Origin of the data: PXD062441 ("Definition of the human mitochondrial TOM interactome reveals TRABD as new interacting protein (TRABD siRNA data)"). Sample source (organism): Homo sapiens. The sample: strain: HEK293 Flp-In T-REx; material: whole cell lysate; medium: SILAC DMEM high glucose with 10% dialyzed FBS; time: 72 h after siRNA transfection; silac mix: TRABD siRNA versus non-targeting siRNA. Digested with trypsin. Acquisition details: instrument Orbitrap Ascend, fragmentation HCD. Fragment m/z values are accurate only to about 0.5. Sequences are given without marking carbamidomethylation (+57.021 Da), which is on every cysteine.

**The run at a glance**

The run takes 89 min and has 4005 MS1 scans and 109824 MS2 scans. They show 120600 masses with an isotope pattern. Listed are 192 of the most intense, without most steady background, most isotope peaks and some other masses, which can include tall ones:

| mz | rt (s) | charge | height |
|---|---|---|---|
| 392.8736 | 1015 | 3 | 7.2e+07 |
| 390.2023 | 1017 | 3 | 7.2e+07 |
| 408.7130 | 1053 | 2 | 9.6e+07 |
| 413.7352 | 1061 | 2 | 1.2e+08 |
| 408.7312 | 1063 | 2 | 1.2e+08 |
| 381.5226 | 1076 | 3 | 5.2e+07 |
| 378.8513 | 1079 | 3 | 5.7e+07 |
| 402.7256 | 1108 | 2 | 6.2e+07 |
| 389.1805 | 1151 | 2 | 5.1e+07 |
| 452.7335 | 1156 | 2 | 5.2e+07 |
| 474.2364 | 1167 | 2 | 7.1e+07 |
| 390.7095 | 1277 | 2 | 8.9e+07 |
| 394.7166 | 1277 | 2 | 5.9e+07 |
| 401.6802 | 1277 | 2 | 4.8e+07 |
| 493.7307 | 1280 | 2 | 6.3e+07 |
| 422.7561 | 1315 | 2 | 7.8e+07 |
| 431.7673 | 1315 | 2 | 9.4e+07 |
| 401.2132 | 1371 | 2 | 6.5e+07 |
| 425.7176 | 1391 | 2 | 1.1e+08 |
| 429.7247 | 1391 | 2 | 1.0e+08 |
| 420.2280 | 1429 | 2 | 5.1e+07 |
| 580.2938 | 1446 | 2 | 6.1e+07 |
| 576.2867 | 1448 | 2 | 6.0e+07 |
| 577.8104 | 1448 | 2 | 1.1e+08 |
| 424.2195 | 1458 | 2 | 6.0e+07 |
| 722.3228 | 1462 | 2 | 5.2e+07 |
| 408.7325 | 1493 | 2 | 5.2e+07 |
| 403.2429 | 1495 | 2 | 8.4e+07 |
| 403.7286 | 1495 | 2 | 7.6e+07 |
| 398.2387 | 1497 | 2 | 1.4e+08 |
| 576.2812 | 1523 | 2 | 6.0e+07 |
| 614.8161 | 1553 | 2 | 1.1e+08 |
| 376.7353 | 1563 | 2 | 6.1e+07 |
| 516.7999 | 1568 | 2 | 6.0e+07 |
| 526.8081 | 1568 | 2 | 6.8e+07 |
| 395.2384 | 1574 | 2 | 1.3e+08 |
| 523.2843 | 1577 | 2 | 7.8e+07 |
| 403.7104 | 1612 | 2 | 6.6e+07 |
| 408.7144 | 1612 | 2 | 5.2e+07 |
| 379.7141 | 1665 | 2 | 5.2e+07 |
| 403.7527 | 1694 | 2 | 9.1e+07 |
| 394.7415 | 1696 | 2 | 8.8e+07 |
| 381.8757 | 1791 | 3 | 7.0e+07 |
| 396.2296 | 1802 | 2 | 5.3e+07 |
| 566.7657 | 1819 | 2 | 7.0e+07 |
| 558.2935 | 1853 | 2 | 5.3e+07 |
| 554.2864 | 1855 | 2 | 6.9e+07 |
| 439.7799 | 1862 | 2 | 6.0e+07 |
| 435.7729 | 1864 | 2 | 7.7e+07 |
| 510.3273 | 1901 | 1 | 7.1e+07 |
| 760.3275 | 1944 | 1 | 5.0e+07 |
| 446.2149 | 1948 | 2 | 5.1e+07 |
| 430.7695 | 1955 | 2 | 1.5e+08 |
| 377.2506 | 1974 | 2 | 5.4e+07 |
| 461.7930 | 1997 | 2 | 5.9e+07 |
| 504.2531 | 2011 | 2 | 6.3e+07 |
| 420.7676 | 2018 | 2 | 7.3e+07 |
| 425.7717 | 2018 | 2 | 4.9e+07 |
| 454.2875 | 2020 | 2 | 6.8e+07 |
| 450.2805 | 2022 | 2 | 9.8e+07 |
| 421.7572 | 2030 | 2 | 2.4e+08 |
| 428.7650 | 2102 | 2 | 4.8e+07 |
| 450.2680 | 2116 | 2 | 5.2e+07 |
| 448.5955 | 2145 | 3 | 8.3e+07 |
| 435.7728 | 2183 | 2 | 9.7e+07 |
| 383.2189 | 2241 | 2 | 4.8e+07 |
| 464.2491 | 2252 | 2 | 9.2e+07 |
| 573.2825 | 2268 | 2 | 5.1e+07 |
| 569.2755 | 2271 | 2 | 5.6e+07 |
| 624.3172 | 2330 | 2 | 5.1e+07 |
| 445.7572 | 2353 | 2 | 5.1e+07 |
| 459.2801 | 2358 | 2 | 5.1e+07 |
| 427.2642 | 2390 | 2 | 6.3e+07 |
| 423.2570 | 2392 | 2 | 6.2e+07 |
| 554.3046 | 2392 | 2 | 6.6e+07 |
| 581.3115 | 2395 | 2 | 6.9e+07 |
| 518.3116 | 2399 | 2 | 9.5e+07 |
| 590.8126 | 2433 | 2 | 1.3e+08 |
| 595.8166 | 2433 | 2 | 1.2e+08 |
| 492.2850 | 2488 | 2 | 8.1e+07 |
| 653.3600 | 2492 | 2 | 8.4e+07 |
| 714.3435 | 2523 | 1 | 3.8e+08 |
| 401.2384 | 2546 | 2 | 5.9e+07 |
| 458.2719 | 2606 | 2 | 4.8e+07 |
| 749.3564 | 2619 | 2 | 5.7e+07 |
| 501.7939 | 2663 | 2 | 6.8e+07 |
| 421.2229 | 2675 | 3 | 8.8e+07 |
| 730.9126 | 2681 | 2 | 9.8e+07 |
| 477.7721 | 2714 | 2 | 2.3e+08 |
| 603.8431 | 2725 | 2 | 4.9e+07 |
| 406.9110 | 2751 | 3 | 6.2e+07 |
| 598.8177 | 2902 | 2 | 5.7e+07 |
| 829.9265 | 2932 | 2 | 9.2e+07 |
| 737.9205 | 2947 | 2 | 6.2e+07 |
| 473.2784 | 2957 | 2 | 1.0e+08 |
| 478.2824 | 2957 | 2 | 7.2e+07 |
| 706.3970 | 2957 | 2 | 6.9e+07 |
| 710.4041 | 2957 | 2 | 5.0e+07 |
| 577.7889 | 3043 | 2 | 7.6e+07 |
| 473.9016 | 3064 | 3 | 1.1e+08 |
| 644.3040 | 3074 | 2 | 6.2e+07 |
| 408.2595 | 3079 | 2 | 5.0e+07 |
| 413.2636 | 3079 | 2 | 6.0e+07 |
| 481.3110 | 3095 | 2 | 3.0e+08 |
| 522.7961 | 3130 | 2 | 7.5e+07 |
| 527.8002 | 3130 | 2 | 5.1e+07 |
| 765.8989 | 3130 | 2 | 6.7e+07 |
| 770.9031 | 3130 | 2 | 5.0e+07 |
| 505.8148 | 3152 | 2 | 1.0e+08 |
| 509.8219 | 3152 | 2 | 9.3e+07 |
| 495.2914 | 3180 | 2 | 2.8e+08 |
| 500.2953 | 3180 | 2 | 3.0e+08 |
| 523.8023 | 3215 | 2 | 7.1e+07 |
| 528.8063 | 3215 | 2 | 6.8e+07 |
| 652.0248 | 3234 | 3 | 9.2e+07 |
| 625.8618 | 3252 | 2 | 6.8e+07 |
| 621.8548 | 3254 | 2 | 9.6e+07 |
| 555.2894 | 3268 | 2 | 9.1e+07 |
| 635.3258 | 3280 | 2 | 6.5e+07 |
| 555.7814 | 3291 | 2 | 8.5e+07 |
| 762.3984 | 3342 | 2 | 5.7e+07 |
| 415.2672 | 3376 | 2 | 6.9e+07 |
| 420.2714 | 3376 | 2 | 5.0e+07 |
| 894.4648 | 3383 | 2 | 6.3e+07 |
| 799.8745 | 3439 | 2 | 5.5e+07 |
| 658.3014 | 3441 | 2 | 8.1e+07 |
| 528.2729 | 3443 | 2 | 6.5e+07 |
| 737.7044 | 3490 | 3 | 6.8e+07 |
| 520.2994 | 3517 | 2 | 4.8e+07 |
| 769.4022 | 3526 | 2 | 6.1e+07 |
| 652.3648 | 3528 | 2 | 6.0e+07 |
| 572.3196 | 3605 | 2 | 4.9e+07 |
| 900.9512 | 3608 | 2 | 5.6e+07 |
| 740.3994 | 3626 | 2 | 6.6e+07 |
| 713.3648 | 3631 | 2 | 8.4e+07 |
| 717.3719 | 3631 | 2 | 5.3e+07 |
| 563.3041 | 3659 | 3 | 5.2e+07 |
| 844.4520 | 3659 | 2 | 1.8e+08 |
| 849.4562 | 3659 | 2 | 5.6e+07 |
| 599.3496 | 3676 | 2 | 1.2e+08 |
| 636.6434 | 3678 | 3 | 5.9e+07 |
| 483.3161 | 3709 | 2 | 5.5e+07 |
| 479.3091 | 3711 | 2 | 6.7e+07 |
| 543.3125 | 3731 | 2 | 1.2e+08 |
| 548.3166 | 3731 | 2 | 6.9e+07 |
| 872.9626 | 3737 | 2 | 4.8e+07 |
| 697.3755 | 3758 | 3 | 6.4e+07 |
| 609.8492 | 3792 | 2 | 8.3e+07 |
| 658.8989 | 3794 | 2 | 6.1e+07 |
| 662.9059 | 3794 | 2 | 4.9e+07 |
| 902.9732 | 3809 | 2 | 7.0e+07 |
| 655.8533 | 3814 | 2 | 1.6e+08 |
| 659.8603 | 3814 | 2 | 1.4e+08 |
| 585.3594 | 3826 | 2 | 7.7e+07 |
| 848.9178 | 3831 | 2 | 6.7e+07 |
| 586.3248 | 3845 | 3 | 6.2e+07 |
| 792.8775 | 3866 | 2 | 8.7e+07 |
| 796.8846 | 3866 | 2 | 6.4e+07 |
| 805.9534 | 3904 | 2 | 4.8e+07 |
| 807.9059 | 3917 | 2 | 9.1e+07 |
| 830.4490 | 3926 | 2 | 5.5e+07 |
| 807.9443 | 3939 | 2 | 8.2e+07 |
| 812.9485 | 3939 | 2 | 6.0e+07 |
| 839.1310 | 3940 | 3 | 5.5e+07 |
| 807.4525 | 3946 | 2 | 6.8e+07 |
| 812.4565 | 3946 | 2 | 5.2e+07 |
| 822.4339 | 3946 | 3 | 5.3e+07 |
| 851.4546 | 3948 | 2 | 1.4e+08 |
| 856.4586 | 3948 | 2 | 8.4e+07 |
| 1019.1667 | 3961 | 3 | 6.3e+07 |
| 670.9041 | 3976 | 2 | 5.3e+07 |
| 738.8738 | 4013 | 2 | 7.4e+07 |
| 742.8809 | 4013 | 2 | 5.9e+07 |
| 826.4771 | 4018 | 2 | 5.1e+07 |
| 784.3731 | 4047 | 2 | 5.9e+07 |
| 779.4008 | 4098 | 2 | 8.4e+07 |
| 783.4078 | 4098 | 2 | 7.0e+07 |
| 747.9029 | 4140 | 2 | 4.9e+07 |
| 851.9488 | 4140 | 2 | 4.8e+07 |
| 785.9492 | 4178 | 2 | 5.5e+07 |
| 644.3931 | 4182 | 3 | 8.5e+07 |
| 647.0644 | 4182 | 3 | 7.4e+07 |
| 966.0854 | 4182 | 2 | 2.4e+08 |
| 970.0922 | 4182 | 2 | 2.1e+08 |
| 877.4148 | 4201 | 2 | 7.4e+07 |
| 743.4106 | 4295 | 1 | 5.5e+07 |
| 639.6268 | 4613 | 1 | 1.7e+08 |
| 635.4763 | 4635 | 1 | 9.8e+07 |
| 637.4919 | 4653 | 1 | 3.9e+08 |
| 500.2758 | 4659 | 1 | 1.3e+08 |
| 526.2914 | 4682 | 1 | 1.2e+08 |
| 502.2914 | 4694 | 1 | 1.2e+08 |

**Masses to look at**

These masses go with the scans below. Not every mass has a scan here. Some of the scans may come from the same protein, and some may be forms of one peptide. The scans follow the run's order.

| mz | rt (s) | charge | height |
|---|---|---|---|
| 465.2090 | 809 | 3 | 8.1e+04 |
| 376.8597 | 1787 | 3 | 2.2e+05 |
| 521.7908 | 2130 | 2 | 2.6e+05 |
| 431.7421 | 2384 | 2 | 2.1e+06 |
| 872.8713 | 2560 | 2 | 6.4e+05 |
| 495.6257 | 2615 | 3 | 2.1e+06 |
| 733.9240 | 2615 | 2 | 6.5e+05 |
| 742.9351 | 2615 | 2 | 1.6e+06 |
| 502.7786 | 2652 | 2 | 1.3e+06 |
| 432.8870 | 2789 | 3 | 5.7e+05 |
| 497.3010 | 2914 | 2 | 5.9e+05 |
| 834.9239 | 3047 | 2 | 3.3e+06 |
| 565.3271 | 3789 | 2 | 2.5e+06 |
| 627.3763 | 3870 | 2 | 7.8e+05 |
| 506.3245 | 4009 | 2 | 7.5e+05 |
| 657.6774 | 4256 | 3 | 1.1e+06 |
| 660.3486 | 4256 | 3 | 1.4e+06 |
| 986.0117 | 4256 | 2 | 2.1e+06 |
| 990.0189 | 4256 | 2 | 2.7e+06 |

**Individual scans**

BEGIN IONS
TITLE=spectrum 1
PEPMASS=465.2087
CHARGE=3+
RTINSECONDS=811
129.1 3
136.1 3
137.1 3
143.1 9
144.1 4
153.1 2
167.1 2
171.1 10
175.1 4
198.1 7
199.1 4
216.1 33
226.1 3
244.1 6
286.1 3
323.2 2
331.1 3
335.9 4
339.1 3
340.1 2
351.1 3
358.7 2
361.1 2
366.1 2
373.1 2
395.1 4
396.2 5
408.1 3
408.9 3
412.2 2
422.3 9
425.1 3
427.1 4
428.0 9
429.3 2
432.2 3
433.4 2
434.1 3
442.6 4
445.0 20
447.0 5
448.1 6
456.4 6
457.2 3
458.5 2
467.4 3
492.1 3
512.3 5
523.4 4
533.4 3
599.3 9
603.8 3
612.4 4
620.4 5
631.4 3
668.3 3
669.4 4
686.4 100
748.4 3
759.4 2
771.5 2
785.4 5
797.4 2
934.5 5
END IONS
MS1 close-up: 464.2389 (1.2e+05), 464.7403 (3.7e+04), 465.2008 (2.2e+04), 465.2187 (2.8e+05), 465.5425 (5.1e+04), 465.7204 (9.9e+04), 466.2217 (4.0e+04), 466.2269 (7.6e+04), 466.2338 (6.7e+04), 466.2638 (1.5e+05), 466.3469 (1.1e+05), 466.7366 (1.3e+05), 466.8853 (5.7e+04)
Matched peaks: 143.1 (a2), 171.1 (b2), 331.1 (b3), 339.1 (y3), 396.2 (y4), 422.3 (b8-H2O(2+)), 533.4 (y5), 612.4 (y11(2+)), 620.4 (y6), 748.4 (y7), 934.5 (y9)
Best match: AVCEADQSHGGPR[Label:13C(6)15N(4)] [90%]

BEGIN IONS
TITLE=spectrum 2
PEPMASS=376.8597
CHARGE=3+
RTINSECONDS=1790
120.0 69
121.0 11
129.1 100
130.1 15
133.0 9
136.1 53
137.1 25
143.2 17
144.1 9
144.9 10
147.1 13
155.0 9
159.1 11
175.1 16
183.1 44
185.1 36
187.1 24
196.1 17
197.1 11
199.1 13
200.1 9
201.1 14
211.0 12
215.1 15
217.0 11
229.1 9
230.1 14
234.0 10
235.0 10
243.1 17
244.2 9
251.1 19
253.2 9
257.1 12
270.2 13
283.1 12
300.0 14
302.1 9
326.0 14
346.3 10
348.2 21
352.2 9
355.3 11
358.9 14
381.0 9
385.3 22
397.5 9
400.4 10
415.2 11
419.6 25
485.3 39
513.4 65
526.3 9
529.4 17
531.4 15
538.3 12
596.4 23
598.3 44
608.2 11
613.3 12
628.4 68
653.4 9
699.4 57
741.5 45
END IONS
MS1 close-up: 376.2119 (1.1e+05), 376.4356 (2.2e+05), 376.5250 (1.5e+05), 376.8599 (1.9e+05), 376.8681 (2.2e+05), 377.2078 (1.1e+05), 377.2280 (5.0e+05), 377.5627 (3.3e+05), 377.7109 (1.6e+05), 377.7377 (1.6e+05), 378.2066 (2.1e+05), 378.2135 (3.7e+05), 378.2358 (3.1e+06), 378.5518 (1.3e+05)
Matched peaks: 136.1 (imm Y), 185.1 (y1), 348.2 (y2), 485.3 (y3), 598.3 (y4), 699.4 (y5)
Best match: SGGDLTLHYR[Label:13C(6)15N(4)] [98%]

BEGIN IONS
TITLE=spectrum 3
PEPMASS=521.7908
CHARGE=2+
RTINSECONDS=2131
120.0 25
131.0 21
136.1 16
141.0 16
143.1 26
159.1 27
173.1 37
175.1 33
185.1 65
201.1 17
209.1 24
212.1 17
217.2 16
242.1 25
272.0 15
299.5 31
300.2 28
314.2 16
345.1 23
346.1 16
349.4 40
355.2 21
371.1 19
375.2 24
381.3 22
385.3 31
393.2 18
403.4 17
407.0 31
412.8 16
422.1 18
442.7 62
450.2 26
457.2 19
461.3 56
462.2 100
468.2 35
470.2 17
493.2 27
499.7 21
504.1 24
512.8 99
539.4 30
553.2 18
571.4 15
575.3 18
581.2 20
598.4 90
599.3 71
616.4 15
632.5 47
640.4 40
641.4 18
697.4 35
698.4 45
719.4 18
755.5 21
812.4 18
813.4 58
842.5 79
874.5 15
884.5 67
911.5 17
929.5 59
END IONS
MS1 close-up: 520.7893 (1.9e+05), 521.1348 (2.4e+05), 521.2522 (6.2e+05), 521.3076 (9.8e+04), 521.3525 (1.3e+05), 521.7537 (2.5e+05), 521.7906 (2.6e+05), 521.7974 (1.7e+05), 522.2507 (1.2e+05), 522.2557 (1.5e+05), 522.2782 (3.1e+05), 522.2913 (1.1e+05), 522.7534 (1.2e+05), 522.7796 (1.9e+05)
Matched peaks: 173.1 (a2), 185.1 (y1), 201.1 (b2), 242.1 (y2), 355.2 (y3), 375.2 (a4), 468.2 (y4), 512.8 (precursor-H2O(2+)), 539.4 (y5), 575.3 (b6), 640.4 (y6), 641.4 (y6+i), 755.5 (y7), 842.5 (y8), 911.5 (y9-H2O), 929.5 (y9)
Best match: LSSDTALLGR[Label:13C(6)15N(4)] [99%]

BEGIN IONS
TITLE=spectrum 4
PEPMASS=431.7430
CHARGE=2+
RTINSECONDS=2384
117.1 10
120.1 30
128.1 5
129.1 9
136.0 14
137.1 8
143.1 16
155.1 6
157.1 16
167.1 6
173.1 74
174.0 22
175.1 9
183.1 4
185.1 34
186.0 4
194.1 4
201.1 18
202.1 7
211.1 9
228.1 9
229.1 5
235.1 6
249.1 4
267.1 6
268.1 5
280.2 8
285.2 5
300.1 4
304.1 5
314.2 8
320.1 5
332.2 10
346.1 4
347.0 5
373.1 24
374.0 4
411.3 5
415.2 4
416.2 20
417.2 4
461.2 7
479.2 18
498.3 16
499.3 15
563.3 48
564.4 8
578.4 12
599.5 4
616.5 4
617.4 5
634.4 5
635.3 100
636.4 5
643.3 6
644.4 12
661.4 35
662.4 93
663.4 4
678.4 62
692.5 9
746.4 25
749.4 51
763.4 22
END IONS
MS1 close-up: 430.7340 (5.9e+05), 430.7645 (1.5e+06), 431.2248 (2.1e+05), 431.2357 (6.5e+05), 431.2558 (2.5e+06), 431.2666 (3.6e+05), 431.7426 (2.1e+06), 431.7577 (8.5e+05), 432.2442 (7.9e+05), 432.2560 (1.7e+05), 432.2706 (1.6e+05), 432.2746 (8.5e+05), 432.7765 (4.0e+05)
Matched peaks: 120.1 (imm F), 167.1 (y1-H2O), 185.1 (y1), 211.1 (b2-NH3), 228.1 (b2), 267.1 (b3-H2O), 285.2 (b3), 314.2 (y2-H2O), 332.2 (y2), 461.2 (y3-H2O), 479.2 (y3), 578.4 (y4), 617.4 (y5-H2O), 635.3 (y5), 636.4 (y5+i), 678.4 (b6), 746.4 (y6-NH3), 763.4 (y6)
Best match: VQGVFFR[Label:13C(6)15N(4)] [99%]

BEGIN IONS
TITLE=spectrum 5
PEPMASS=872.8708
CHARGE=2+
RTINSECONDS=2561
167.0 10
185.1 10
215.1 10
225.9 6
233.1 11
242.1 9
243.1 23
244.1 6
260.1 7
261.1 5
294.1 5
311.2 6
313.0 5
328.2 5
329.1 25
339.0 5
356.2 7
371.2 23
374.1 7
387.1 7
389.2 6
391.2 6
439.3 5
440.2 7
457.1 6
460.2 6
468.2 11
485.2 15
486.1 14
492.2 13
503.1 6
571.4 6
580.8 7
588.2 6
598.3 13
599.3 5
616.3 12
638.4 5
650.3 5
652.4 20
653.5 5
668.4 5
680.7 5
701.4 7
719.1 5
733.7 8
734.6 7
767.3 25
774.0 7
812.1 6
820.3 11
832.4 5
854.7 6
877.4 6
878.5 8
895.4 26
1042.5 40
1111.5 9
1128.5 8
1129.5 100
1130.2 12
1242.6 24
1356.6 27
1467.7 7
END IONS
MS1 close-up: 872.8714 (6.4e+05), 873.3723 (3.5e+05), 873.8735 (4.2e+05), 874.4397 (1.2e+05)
Matched peaks: 233.1 (a2), 242.1 (y2), 243.1 (b2-H2O), 261.1 (b2), 311.2 (y3-H2O), 329.1 (y3), 371.2 (b3-H2O), 389.2 (b3), 485.2 (b4-H2O), 492.2 (y4), 503.1 (b4), 588.2 (a5), 598.3 (b5-H2O), 616.3 (b5), 652.4 (y5), 653.5 (y5+i), 767.3 (y6), 832.4 (b7-H2O), 877.4 (y7-H2O), 878.5 (y7-NH3), 895.4 (y7), 1042.5 (y8), 1111.5 (y9-H2O), 1129.5 (y9), 1242.6 (y10), 1356.6 (y11), 1467.7 (y12-NH3)
Best match: EMQNLSFQDCYSSK[Label:13C(6)15N(2)] [99%]

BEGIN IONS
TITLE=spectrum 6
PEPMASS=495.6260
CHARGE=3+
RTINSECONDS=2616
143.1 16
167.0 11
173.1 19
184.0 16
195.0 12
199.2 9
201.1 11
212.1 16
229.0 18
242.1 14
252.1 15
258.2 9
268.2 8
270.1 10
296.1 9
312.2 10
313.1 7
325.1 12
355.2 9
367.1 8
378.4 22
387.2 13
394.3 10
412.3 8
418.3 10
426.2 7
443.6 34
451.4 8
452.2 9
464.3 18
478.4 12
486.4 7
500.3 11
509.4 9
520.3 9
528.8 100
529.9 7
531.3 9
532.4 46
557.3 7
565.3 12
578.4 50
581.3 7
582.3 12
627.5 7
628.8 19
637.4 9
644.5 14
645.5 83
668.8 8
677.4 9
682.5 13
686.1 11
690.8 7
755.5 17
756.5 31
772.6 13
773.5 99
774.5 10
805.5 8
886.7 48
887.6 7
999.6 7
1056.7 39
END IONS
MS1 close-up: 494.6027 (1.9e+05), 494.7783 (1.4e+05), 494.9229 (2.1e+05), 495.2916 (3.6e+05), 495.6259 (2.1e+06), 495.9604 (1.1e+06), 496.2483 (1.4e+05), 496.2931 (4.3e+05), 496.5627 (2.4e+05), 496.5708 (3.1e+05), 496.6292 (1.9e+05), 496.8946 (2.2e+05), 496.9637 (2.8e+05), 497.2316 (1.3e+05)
Matched peaks: 201.1 (a2), 212.1 (b2-NH3), 229.0 (b2), 252.1 (y2), 312.2 (b3-H2O), 387.2 (y6(2+)), 418.3 (y3), 443.6 (y7(2+)), 486.4 (b5), 500.3 (y8(2+)), 528.8 (y9(2+)), 532.4 (y4), 578.4 (y10(2+)), 581.3 (b6-H2O), 627.5 (y5-H2O), 645.5 (y5), 686.1 (y12(2+)), 756.5 (y6-NH3), 773.5 (y6), 774.5 (y6+i), 886.7 (y7), 887.6 (y7+i), 999.6 (y8), 1056.7 (y9)
Best match: NNTVGLIQLNR[Label:13C(6)15N(4)]PK[Label:13C(6)15N(2)] [99%]

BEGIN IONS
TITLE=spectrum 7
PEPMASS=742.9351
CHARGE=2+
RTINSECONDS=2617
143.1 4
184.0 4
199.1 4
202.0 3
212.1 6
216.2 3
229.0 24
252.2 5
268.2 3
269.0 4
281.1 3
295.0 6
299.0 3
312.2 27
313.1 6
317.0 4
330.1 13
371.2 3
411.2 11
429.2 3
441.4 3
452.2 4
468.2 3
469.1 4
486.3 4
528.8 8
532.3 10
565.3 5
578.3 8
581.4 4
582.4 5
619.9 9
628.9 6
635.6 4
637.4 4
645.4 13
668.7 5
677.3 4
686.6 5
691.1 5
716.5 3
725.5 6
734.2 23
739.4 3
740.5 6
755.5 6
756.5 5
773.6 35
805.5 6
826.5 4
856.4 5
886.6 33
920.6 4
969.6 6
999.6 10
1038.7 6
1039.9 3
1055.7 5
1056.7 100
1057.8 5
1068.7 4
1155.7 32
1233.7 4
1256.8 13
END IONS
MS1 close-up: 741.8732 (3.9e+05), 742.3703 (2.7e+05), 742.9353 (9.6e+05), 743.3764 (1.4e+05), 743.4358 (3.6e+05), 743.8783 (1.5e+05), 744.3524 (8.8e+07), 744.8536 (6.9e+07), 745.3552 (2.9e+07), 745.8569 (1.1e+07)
Same neutral mass as scan 6, in a different charge state and at about the same time. The peaks in common include that scan's y4, y5, y6, y7, y8, y9, y9(2+) and y10(2+).
Matched peaks: 212.1 (b2-NH3), 229.0 (b2), 252.2 (y2), 312.2 (b3-H2O), 330.1 (b3), 411.2 (b4-H2O), 429.2 (b4), 468.2 (b5-H2O), 469.1 (b5-NH3), 486.3 (b5), 528.8 (y9(2+)), 532.3 (y4), 578.3 (y10(2+)), 581.4 (b6-H2O), 582.4 (b6-NH3), 619.9 (y11-H2O(2+)), 628.9 (y11(2+)), 645.4 (y5), 734.2 (precursor-H2O(2+)), 773.6 (y6), 886.6 (y7), 999.6 (y8), 1056.7 (y9), 1057.8 (y9+i), 1155.7 (y10), 1233.7 (b11), 1256.8 (y11)
Best match: NNTVGLIQLNR[Label:13C(6)15N(4)]PK[Label:13C(6)15N(2)] [99%]

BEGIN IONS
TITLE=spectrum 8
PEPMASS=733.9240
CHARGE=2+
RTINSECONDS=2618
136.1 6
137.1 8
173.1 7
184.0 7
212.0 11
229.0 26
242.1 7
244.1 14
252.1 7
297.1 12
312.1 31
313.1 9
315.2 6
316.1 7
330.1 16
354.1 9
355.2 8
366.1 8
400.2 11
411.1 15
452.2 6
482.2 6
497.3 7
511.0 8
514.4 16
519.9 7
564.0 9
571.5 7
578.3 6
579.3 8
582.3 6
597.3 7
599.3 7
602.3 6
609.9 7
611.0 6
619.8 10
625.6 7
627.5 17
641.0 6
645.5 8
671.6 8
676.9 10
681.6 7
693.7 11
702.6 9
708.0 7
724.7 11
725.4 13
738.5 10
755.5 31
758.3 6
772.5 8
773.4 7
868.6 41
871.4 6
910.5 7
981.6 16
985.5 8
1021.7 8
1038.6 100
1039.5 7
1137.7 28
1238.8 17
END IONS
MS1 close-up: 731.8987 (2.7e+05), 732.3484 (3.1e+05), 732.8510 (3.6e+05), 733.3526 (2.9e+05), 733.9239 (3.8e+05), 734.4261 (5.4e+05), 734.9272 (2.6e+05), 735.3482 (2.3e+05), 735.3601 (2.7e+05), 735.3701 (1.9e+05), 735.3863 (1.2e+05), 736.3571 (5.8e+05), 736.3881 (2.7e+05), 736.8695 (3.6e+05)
Against scan 7, this peptide measures about 18.02 Da lighter. Shared peaks include scan 7's b2 and b3. Moved by the same mass: that scan's y4 to 514.4, y5 to 627.5, y6 to 755.5, y7 to 868.6, y8 to 981.6.
Matched peaks: 212.0 (b2-NH3), 229.0 (b2), 244.1 (y2), 312.1 (b3-H2O), 330.1 (b3), 400.2 (y3), 411.1 (b4-H2O), 497.3 (y4-NH3), 514.4 (y4), 519.9 (y9(2+)), 582.3 (b6-NH3), 599.3 (b6), 619.8 (y11(2+)), 627.5 (y5), 676.9 (y12(2+)), 738.5 (y6-NH3), 755.5 (y6), 868.6 (y7), 981.6 (y8), 1021.7 (y9-NH3), 1038.6 (y9), 1039.5 (y9+i), 1137.7 (y10), 1238.8 (y11)
Best match: NNTVGLIQLNRPK [99%]

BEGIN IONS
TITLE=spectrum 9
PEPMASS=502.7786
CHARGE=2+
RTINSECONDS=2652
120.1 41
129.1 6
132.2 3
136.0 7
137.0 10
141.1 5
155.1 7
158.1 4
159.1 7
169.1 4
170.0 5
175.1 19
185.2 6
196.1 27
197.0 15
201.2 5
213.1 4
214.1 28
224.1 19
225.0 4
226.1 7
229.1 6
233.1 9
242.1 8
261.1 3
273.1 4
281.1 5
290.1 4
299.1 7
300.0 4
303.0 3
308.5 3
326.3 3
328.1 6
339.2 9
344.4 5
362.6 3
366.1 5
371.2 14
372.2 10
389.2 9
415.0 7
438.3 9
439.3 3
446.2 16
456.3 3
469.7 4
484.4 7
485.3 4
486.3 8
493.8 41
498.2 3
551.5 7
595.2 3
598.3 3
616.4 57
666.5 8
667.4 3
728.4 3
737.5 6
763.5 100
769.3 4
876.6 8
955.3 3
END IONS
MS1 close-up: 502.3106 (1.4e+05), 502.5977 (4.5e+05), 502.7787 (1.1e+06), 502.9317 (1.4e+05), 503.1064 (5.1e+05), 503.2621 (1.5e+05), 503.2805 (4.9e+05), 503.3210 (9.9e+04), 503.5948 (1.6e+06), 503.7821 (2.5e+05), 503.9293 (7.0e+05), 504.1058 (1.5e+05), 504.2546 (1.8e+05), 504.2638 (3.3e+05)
Matched peaks: 120.1 (imm F), 158.1 (y1-NH3), 175.1 (y1), 214.1 (a2), 224.1 (b2-H2O or y4(2+)), 242.1 (b2), 273.1 (y2-NH3), 290.1 (y2), 371.2 (b3-H2O or y3-H2O), 389.2 (y3 or b3), 446.2 (y4), 486.3 (y5-NH3), 493.8 (precursor-H2O(2+)), 616.4 (y6), 763.5 (y7), 876.6 (y8)
Best match: QLFLGGVDR [99%]

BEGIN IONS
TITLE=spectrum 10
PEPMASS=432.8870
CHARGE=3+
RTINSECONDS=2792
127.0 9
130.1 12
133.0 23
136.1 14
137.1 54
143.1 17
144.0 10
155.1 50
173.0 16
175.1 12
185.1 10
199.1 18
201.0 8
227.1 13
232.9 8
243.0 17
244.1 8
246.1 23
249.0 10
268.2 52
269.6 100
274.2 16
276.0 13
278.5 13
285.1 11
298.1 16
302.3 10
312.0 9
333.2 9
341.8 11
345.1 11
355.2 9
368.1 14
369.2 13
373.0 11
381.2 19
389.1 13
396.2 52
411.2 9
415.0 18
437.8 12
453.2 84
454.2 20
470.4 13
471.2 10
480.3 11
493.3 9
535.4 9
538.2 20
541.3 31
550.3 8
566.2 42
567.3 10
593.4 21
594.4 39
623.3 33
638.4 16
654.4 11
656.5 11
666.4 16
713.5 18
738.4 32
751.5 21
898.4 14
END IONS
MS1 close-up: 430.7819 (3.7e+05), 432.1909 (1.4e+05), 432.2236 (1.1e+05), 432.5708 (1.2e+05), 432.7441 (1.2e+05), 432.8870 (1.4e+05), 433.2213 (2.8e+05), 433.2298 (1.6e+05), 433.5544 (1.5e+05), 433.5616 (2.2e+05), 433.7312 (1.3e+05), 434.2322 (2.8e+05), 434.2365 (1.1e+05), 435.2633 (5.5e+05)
Matched peaks: 137.1 (y1-H2O), 155.1 (y1), 268.2 (y2), 381.2 (y3), 396.2 (b3-H2O), 453.2 (b4-H2O), 454.2 (b4-H2O+i), 471.2 (b4), 541.3 (y4), 566.2 (b5-H2O), 567.3 (b5-H2O+i), 623.3 (b6-H2O), 898.4 (b8-H2O)
Best match: EFHGLGDCIIK[Label:13C(6)15N(2)] [99%]

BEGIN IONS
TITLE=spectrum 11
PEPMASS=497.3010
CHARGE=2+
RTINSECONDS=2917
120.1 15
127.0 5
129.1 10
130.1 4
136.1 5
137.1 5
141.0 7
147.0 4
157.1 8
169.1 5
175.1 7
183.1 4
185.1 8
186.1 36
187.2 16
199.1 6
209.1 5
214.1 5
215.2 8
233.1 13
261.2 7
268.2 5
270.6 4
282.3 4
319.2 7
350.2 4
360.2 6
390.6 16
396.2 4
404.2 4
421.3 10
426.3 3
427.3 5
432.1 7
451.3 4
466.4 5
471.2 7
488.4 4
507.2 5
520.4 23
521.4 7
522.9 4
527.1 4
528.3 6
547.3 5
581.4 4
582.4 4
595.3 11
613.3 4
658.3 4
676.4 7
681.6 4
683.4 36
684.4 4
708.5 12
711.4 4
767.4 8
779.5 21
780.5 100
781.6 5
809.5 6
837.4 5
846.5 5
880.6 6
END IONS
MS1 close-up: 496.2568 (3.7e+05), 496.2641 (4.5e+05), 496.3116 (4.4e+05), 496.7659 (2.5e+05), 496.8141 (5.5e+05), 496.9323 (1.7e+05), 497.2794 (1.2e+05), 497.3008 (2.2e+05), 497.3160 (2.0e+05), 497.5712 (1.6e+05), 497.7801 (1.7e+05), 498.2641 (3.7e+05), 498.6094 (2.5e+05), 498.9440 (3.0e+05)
Matched peaks: 185.1 (y1), 215.2 (b2), 268.2 (b3-H2O), 282.3 (y2), 390.6 (y7(2+)), 466.4 (y4), 528.3 (b5), 595.3 (y5), 708.5 (y6), 779.5 (y7), 809.5 (b8)
Best match: TLAIELAPR[Label:13C(6)15N(4)] [98%]

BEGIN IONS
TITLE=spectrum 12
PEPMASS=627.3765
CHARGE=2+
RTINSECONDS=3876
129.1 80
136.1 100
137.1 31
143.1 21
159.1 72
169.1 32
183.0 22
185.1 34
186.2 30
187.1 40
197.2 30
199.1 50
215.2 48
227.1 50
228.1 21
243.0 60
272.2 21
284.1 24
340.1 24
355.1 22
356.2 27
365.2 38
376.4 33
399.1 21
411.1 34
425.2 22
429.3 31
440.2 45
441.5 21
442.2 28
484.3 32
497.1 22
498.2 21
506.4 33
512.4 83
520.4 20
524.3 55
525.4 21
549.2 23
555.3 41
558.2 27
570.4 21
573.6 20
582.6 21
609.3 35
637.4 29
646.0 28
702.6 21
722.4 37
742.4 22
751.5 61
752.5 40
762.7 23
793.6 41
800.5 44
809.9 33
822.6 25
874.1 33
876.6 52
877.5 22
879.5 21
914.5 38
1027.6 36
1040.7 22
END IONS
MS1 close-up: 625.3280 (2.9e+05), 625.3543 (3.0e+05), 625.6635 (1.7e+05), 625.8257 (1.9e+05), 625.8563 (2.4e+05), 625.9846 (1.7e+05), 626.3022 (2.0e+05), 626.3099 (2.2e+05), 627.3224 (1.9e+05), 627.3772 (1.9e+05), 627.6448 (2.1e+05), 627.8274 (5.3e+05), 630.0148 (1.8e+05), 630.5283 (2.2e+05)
Matched peaks: 136.1 (imm Y), 185.1 (y1), 199.1 (a2), 227.1 (b2), 340.1 (b3), 524.3 (y4), 525.4 (y4+i), 637.4 (y5), 800.5 (y6), 914.5 (y7), 1027.6 (y8)
Best match: ILLNYLPLER[Label:13C(6)15N(4)] [99%]

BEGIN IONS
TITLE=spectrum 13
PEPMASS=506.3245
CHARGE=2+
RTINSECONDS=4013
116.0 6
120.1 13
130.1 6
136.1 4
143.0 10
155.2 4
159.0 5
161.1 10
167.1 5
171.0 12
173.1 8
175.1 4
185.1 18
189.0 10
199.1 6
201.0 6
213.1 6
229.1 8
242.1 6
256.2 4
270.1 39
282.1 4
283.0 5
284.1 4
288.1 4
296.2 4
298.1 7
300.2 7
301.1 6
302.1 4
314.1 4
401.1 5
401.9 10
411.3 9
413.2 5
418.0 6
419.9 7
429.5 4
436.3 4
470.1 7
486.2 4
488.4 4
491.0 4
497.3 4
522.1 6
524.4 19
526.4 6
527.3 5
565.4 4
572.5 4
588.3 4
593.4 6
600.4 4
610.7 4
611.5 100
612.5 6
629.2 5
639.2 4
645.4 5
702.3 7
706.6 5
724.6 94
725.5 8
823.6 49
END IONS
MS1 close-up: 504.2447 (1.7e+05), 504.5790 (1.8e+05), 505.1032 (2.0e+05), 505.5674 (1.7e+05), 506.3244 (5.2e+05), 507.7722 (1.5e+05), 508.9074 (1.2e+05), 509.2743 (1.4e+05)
Matched peaks: 161.1 (a2), 167.1 (y1-H2O), 171.0 (b2-H2O), 185.1 (y1), 189.0 (b2), 270.1 (b3-H2O), 288.1 (b3), 298.1 (y2), 401.1 (b4), 411.3 (y3), 488.4 (b5), 524.4 (y4), 593.4 (y5-H2O), 611.5 (y5), 612.5 (y5+i), 724.6 (y6), 725.5 (y6+i), 823.6 (y7)
Best match: STVLSLLLR[Label:13C(6)15N(4)] [99%]

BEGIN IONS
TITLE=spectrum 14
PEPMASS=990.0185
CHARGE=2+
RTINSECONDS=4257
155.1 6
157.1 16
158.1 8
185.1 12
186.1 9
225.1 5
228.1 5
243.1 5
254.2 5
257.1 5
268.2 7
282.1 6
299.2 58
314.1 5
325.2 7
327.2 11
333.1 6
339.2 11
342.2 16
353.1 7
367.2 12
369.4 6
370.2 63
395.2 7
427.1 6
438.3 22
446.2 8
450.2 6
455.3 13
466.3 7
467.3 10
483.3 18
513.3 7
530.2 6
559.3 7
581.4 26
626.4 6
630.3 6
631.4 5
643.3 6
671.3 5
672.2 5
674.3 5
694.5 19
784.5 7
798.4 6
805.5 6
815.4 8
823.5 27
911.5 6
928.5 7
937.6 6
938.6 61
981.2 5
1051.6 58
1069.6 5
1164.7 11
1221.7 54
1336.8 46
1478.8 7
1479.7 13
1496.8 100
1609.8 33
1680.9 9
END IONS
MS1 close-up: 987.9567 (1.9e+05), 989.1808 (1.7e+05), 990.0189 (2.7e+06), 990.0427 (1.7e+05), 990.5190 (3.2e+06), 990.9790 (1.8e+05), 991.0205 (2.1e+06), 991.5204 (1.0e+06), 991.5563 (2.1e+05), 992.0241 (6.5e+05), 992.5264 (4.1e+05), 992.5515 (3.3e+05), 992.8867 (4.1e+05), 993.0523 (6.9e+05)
Matched peaks: 155.1 (y1), 157.1 (a2), 185.1 (b2), 268.2 (y2), 282.1 (b3-NH3), 299.2 (b3), 339.2 (y3), 342.2 (a4), 353.1 (b4-NH3), 370.2 (b4), 450.2 (y4-NH3), 455.3 (a5), 466.3 (b5-NH3), 467.3 (y4), 483.3 (b5), 581.4 (y5), 626.4 (b6-NH3), 643.3 (b6), 694.5 (y6), 798.4 (b8-NH3), 815.4 (b8), 823.5 (y7), 911.5 (b9-NH3), 928.5 (b9), 938.6 (y8), 981.2 (precursor-H2O(2+)), 1051.6 (y9), 1164.7 (y10), 1221.7 (y11), 1336.8 (y12), 1478.8 (y13-H2O), 1479.7 (y13-NH3), 1496.8 (y13), 1609.8 (y14), 1680.9 (y15)
Best match: ALNALCDGLIDELNQALK[Label:13C(6)15N(2)] [99%]

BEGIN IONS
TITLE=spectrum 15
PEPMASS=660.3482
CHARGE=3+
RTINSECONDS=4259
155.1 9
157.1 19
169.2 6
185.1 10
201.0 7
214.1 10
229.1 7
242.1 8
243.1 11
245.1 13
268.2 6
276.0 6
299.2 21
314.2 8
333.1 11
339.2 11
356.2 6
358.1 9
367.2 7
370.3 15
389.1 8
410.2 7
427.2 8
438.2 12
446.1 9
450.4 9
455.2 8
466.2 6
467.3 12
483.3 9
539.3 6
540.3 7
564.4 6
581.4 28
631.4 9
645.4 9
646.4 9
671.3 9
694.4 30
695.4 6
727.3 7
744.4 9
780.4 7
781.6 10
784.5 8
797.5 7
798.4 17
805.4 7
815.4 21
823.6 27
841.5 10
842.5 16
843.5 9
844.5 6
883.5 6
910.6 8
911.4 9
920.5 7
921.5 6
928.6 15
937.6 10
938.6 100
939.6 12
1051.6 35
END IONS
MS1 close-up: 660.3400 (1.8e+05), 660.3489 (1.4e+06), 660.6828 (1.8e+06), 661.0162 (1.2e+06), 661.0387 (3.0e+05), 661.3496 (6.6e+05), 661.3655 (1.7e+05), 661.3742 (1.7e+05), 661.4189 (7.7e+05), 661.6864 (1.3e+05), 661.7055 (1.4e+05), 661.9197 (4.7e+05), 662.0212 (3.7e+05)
The same neutral mass as scan 14, in a different charge state and at about the same time. Shared peaks include that scan's y2, y3, y4, y5, y6, y7, y8 and y9.
Matched peaks: 155.1 (y1), 157.1 (a2), 185.1 (b2), 268.2 (y2), 299.2 (b3), 339.2 (y3), 370.3 (b4), 466.2 (b5-NH3), 467.3 (y4), 483.3 (b5), 564.4 (y5-NH3), 581.4 (y5), 694.4 (y6), 695.4 (y6+i), 798.4 (b8-NH3), 815.4 (b8), 823.6 (y7), 911.4 (b9-NH3), 920.5 (y8-H2O), 928.6 (b9), 938.6 (y8), 939.6 (y8+i), 1051.6 (y9)
Best match: ALNALCDGLIDELNQALK[Label:13C(6)15N(2)] [99%]

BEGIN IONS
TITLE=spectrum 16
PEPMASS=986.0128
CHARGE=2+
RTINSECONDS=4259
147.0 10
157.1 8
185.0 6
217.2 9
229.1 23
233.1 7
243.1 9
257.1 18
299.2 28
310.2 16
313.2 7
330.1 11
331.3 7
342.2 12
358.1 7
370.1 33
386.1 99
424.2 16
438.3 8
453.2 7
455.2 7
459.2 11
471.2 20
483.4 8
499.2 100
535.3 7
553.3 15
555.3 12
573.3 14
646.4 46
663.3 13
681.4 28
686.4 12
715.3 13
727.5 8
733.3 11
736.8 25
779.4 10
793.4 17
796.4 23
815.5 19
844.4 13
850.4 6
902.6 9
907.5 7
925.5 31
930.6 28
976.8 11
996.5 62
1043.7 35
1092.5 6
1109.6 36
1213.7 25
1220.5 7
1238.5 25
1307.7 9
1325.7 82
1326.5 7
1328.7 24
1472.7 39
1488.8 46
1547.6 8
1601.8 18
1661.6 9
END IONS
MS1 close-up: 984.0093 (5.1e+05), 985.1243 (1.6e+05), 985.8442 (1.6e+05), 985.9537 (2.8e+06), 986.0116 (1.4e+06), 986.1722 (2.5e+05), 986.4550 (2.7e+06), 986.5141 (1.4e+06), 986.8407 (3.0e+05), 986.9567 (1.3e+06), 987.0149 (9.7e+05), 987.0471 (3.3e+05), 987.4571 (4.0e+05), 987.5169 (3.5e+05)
Against scan 14, the neutral mass is about 8.01 Da lighter. The peaks in common include scan 14's b2, b3, b4 and b5. Moved by the same mass: scan 14's y1 to 147.0, y3 to 331.3, y4 to 459.2, y5 to 573.3, y6 to 686.4.
Matched peaks: 147.0 (y1), 157.1 (a2), 185.0 (b2), 299.2 (b3), 313.2 (y3-H2O), 331.3 (y3), 342.2 (a4), 370.1 (b4), 455.2 (a5), 459.2 (y4), 483.4 (b5), 555.3 (y5-H2O), 573.3 (y5), 686.4 (y6), 815.5 (y7), 930.6 (y8), 1043.7 (y9), 1213.7 (y11), 1328.7 (y12), 1488.8 (y13), 1601.8 (y14)
Best match: ALNALCDGLIDELNQALK [99%]

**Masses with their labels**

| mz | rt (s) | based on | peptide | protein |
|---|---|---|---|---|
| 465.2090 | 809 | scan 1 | AVCEADQSHGGPR[Label:13C(6)15N(4)] | TRAFD1 |
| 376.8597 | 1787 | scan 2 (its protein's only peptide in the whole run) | SGGDLTLHYR[Label:13C(6)15N(4)] | WDR48 (rests on one peptide) |
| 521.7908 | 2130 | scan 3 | LSSDTALLGR[Label:13C(6)15N(4)] | ABCB10 |
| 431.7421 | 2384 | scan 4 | VQGVFFR[Label:13C(6)15N(4)] | ACYP1 |
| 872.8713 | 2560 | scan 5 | EMQNLSFQDCYSSK[Label:13C(6)15N(2)] | ECHS1 |
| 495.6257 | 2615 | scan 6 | NNTVGLIQLNR[Label:13C(6)15N(4)]PK[Label:13C(6)15N(2)] | ECHS1 |
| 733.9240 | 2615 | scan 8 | NNTVGLIQLNRPK | ECHS1 |
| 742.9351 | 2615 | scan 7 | NNTVGLIQLNR[Label:13C(6)15N(4)]PK[Label:13C(6)15N(2)] | ECHS1 |
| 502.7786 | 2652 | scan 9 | QLFLGGVDR | SLC25A4 |
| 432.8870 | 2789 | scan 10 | EFHGLGDCIIK[Label:13C(6)15N(2)] | SLC25A4 |
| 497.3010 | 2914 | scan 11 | TLAIELAPR[Label:13C(6)15N(4)] | DHRS4 (or a close relative) |
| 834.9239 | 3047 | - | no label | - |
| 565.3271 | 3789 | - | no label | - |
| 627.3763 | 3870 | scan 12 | ILLNYLPLER[Label:13C(6)15N(4)] | TBC1D13 |
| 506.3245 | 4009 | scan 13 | STVLSLLLR[Label:13C(6)15N(4)] | ABCB10 |
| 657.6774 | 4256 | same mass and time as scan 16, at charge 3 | ALNALCDGLIDELNQALK | ECHS1 |
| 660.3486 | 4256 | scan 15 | ALNALCDGLIDELNQALK[Label:13C(6)15N(2)] | ECHS1 |
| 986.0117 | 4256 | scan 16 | ALNALCDGLIDELNQALK | ECHS1 |
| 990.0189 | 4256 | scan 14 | ALNALCDGLIDELNQALK[Label:13C(6)15N(2)] | ECHS1 |

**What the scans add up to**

- Scans 3 and 13: 2 peptides of ATP-binding cassette sub-family B member 10, mitochondrial (ABCB10, Q9NRK6). These scans cover residues 275-284 and 534-542 of its 738 residues.
- Scans 5, 6, 7, 8, 14, 15 and 16: 3 peptides of Enoyl-CoA hydratase, mitochondrial (ECHS1, P30084). These scans cover residues 44-74 and 102-115 of its 290 residues.
- Scans 9 and 10: 2 peptides of ADP/ATP translocase 1 (SLC25A4, P12235). These scans cover residues 97-105 and 153-163 of its 298 residues.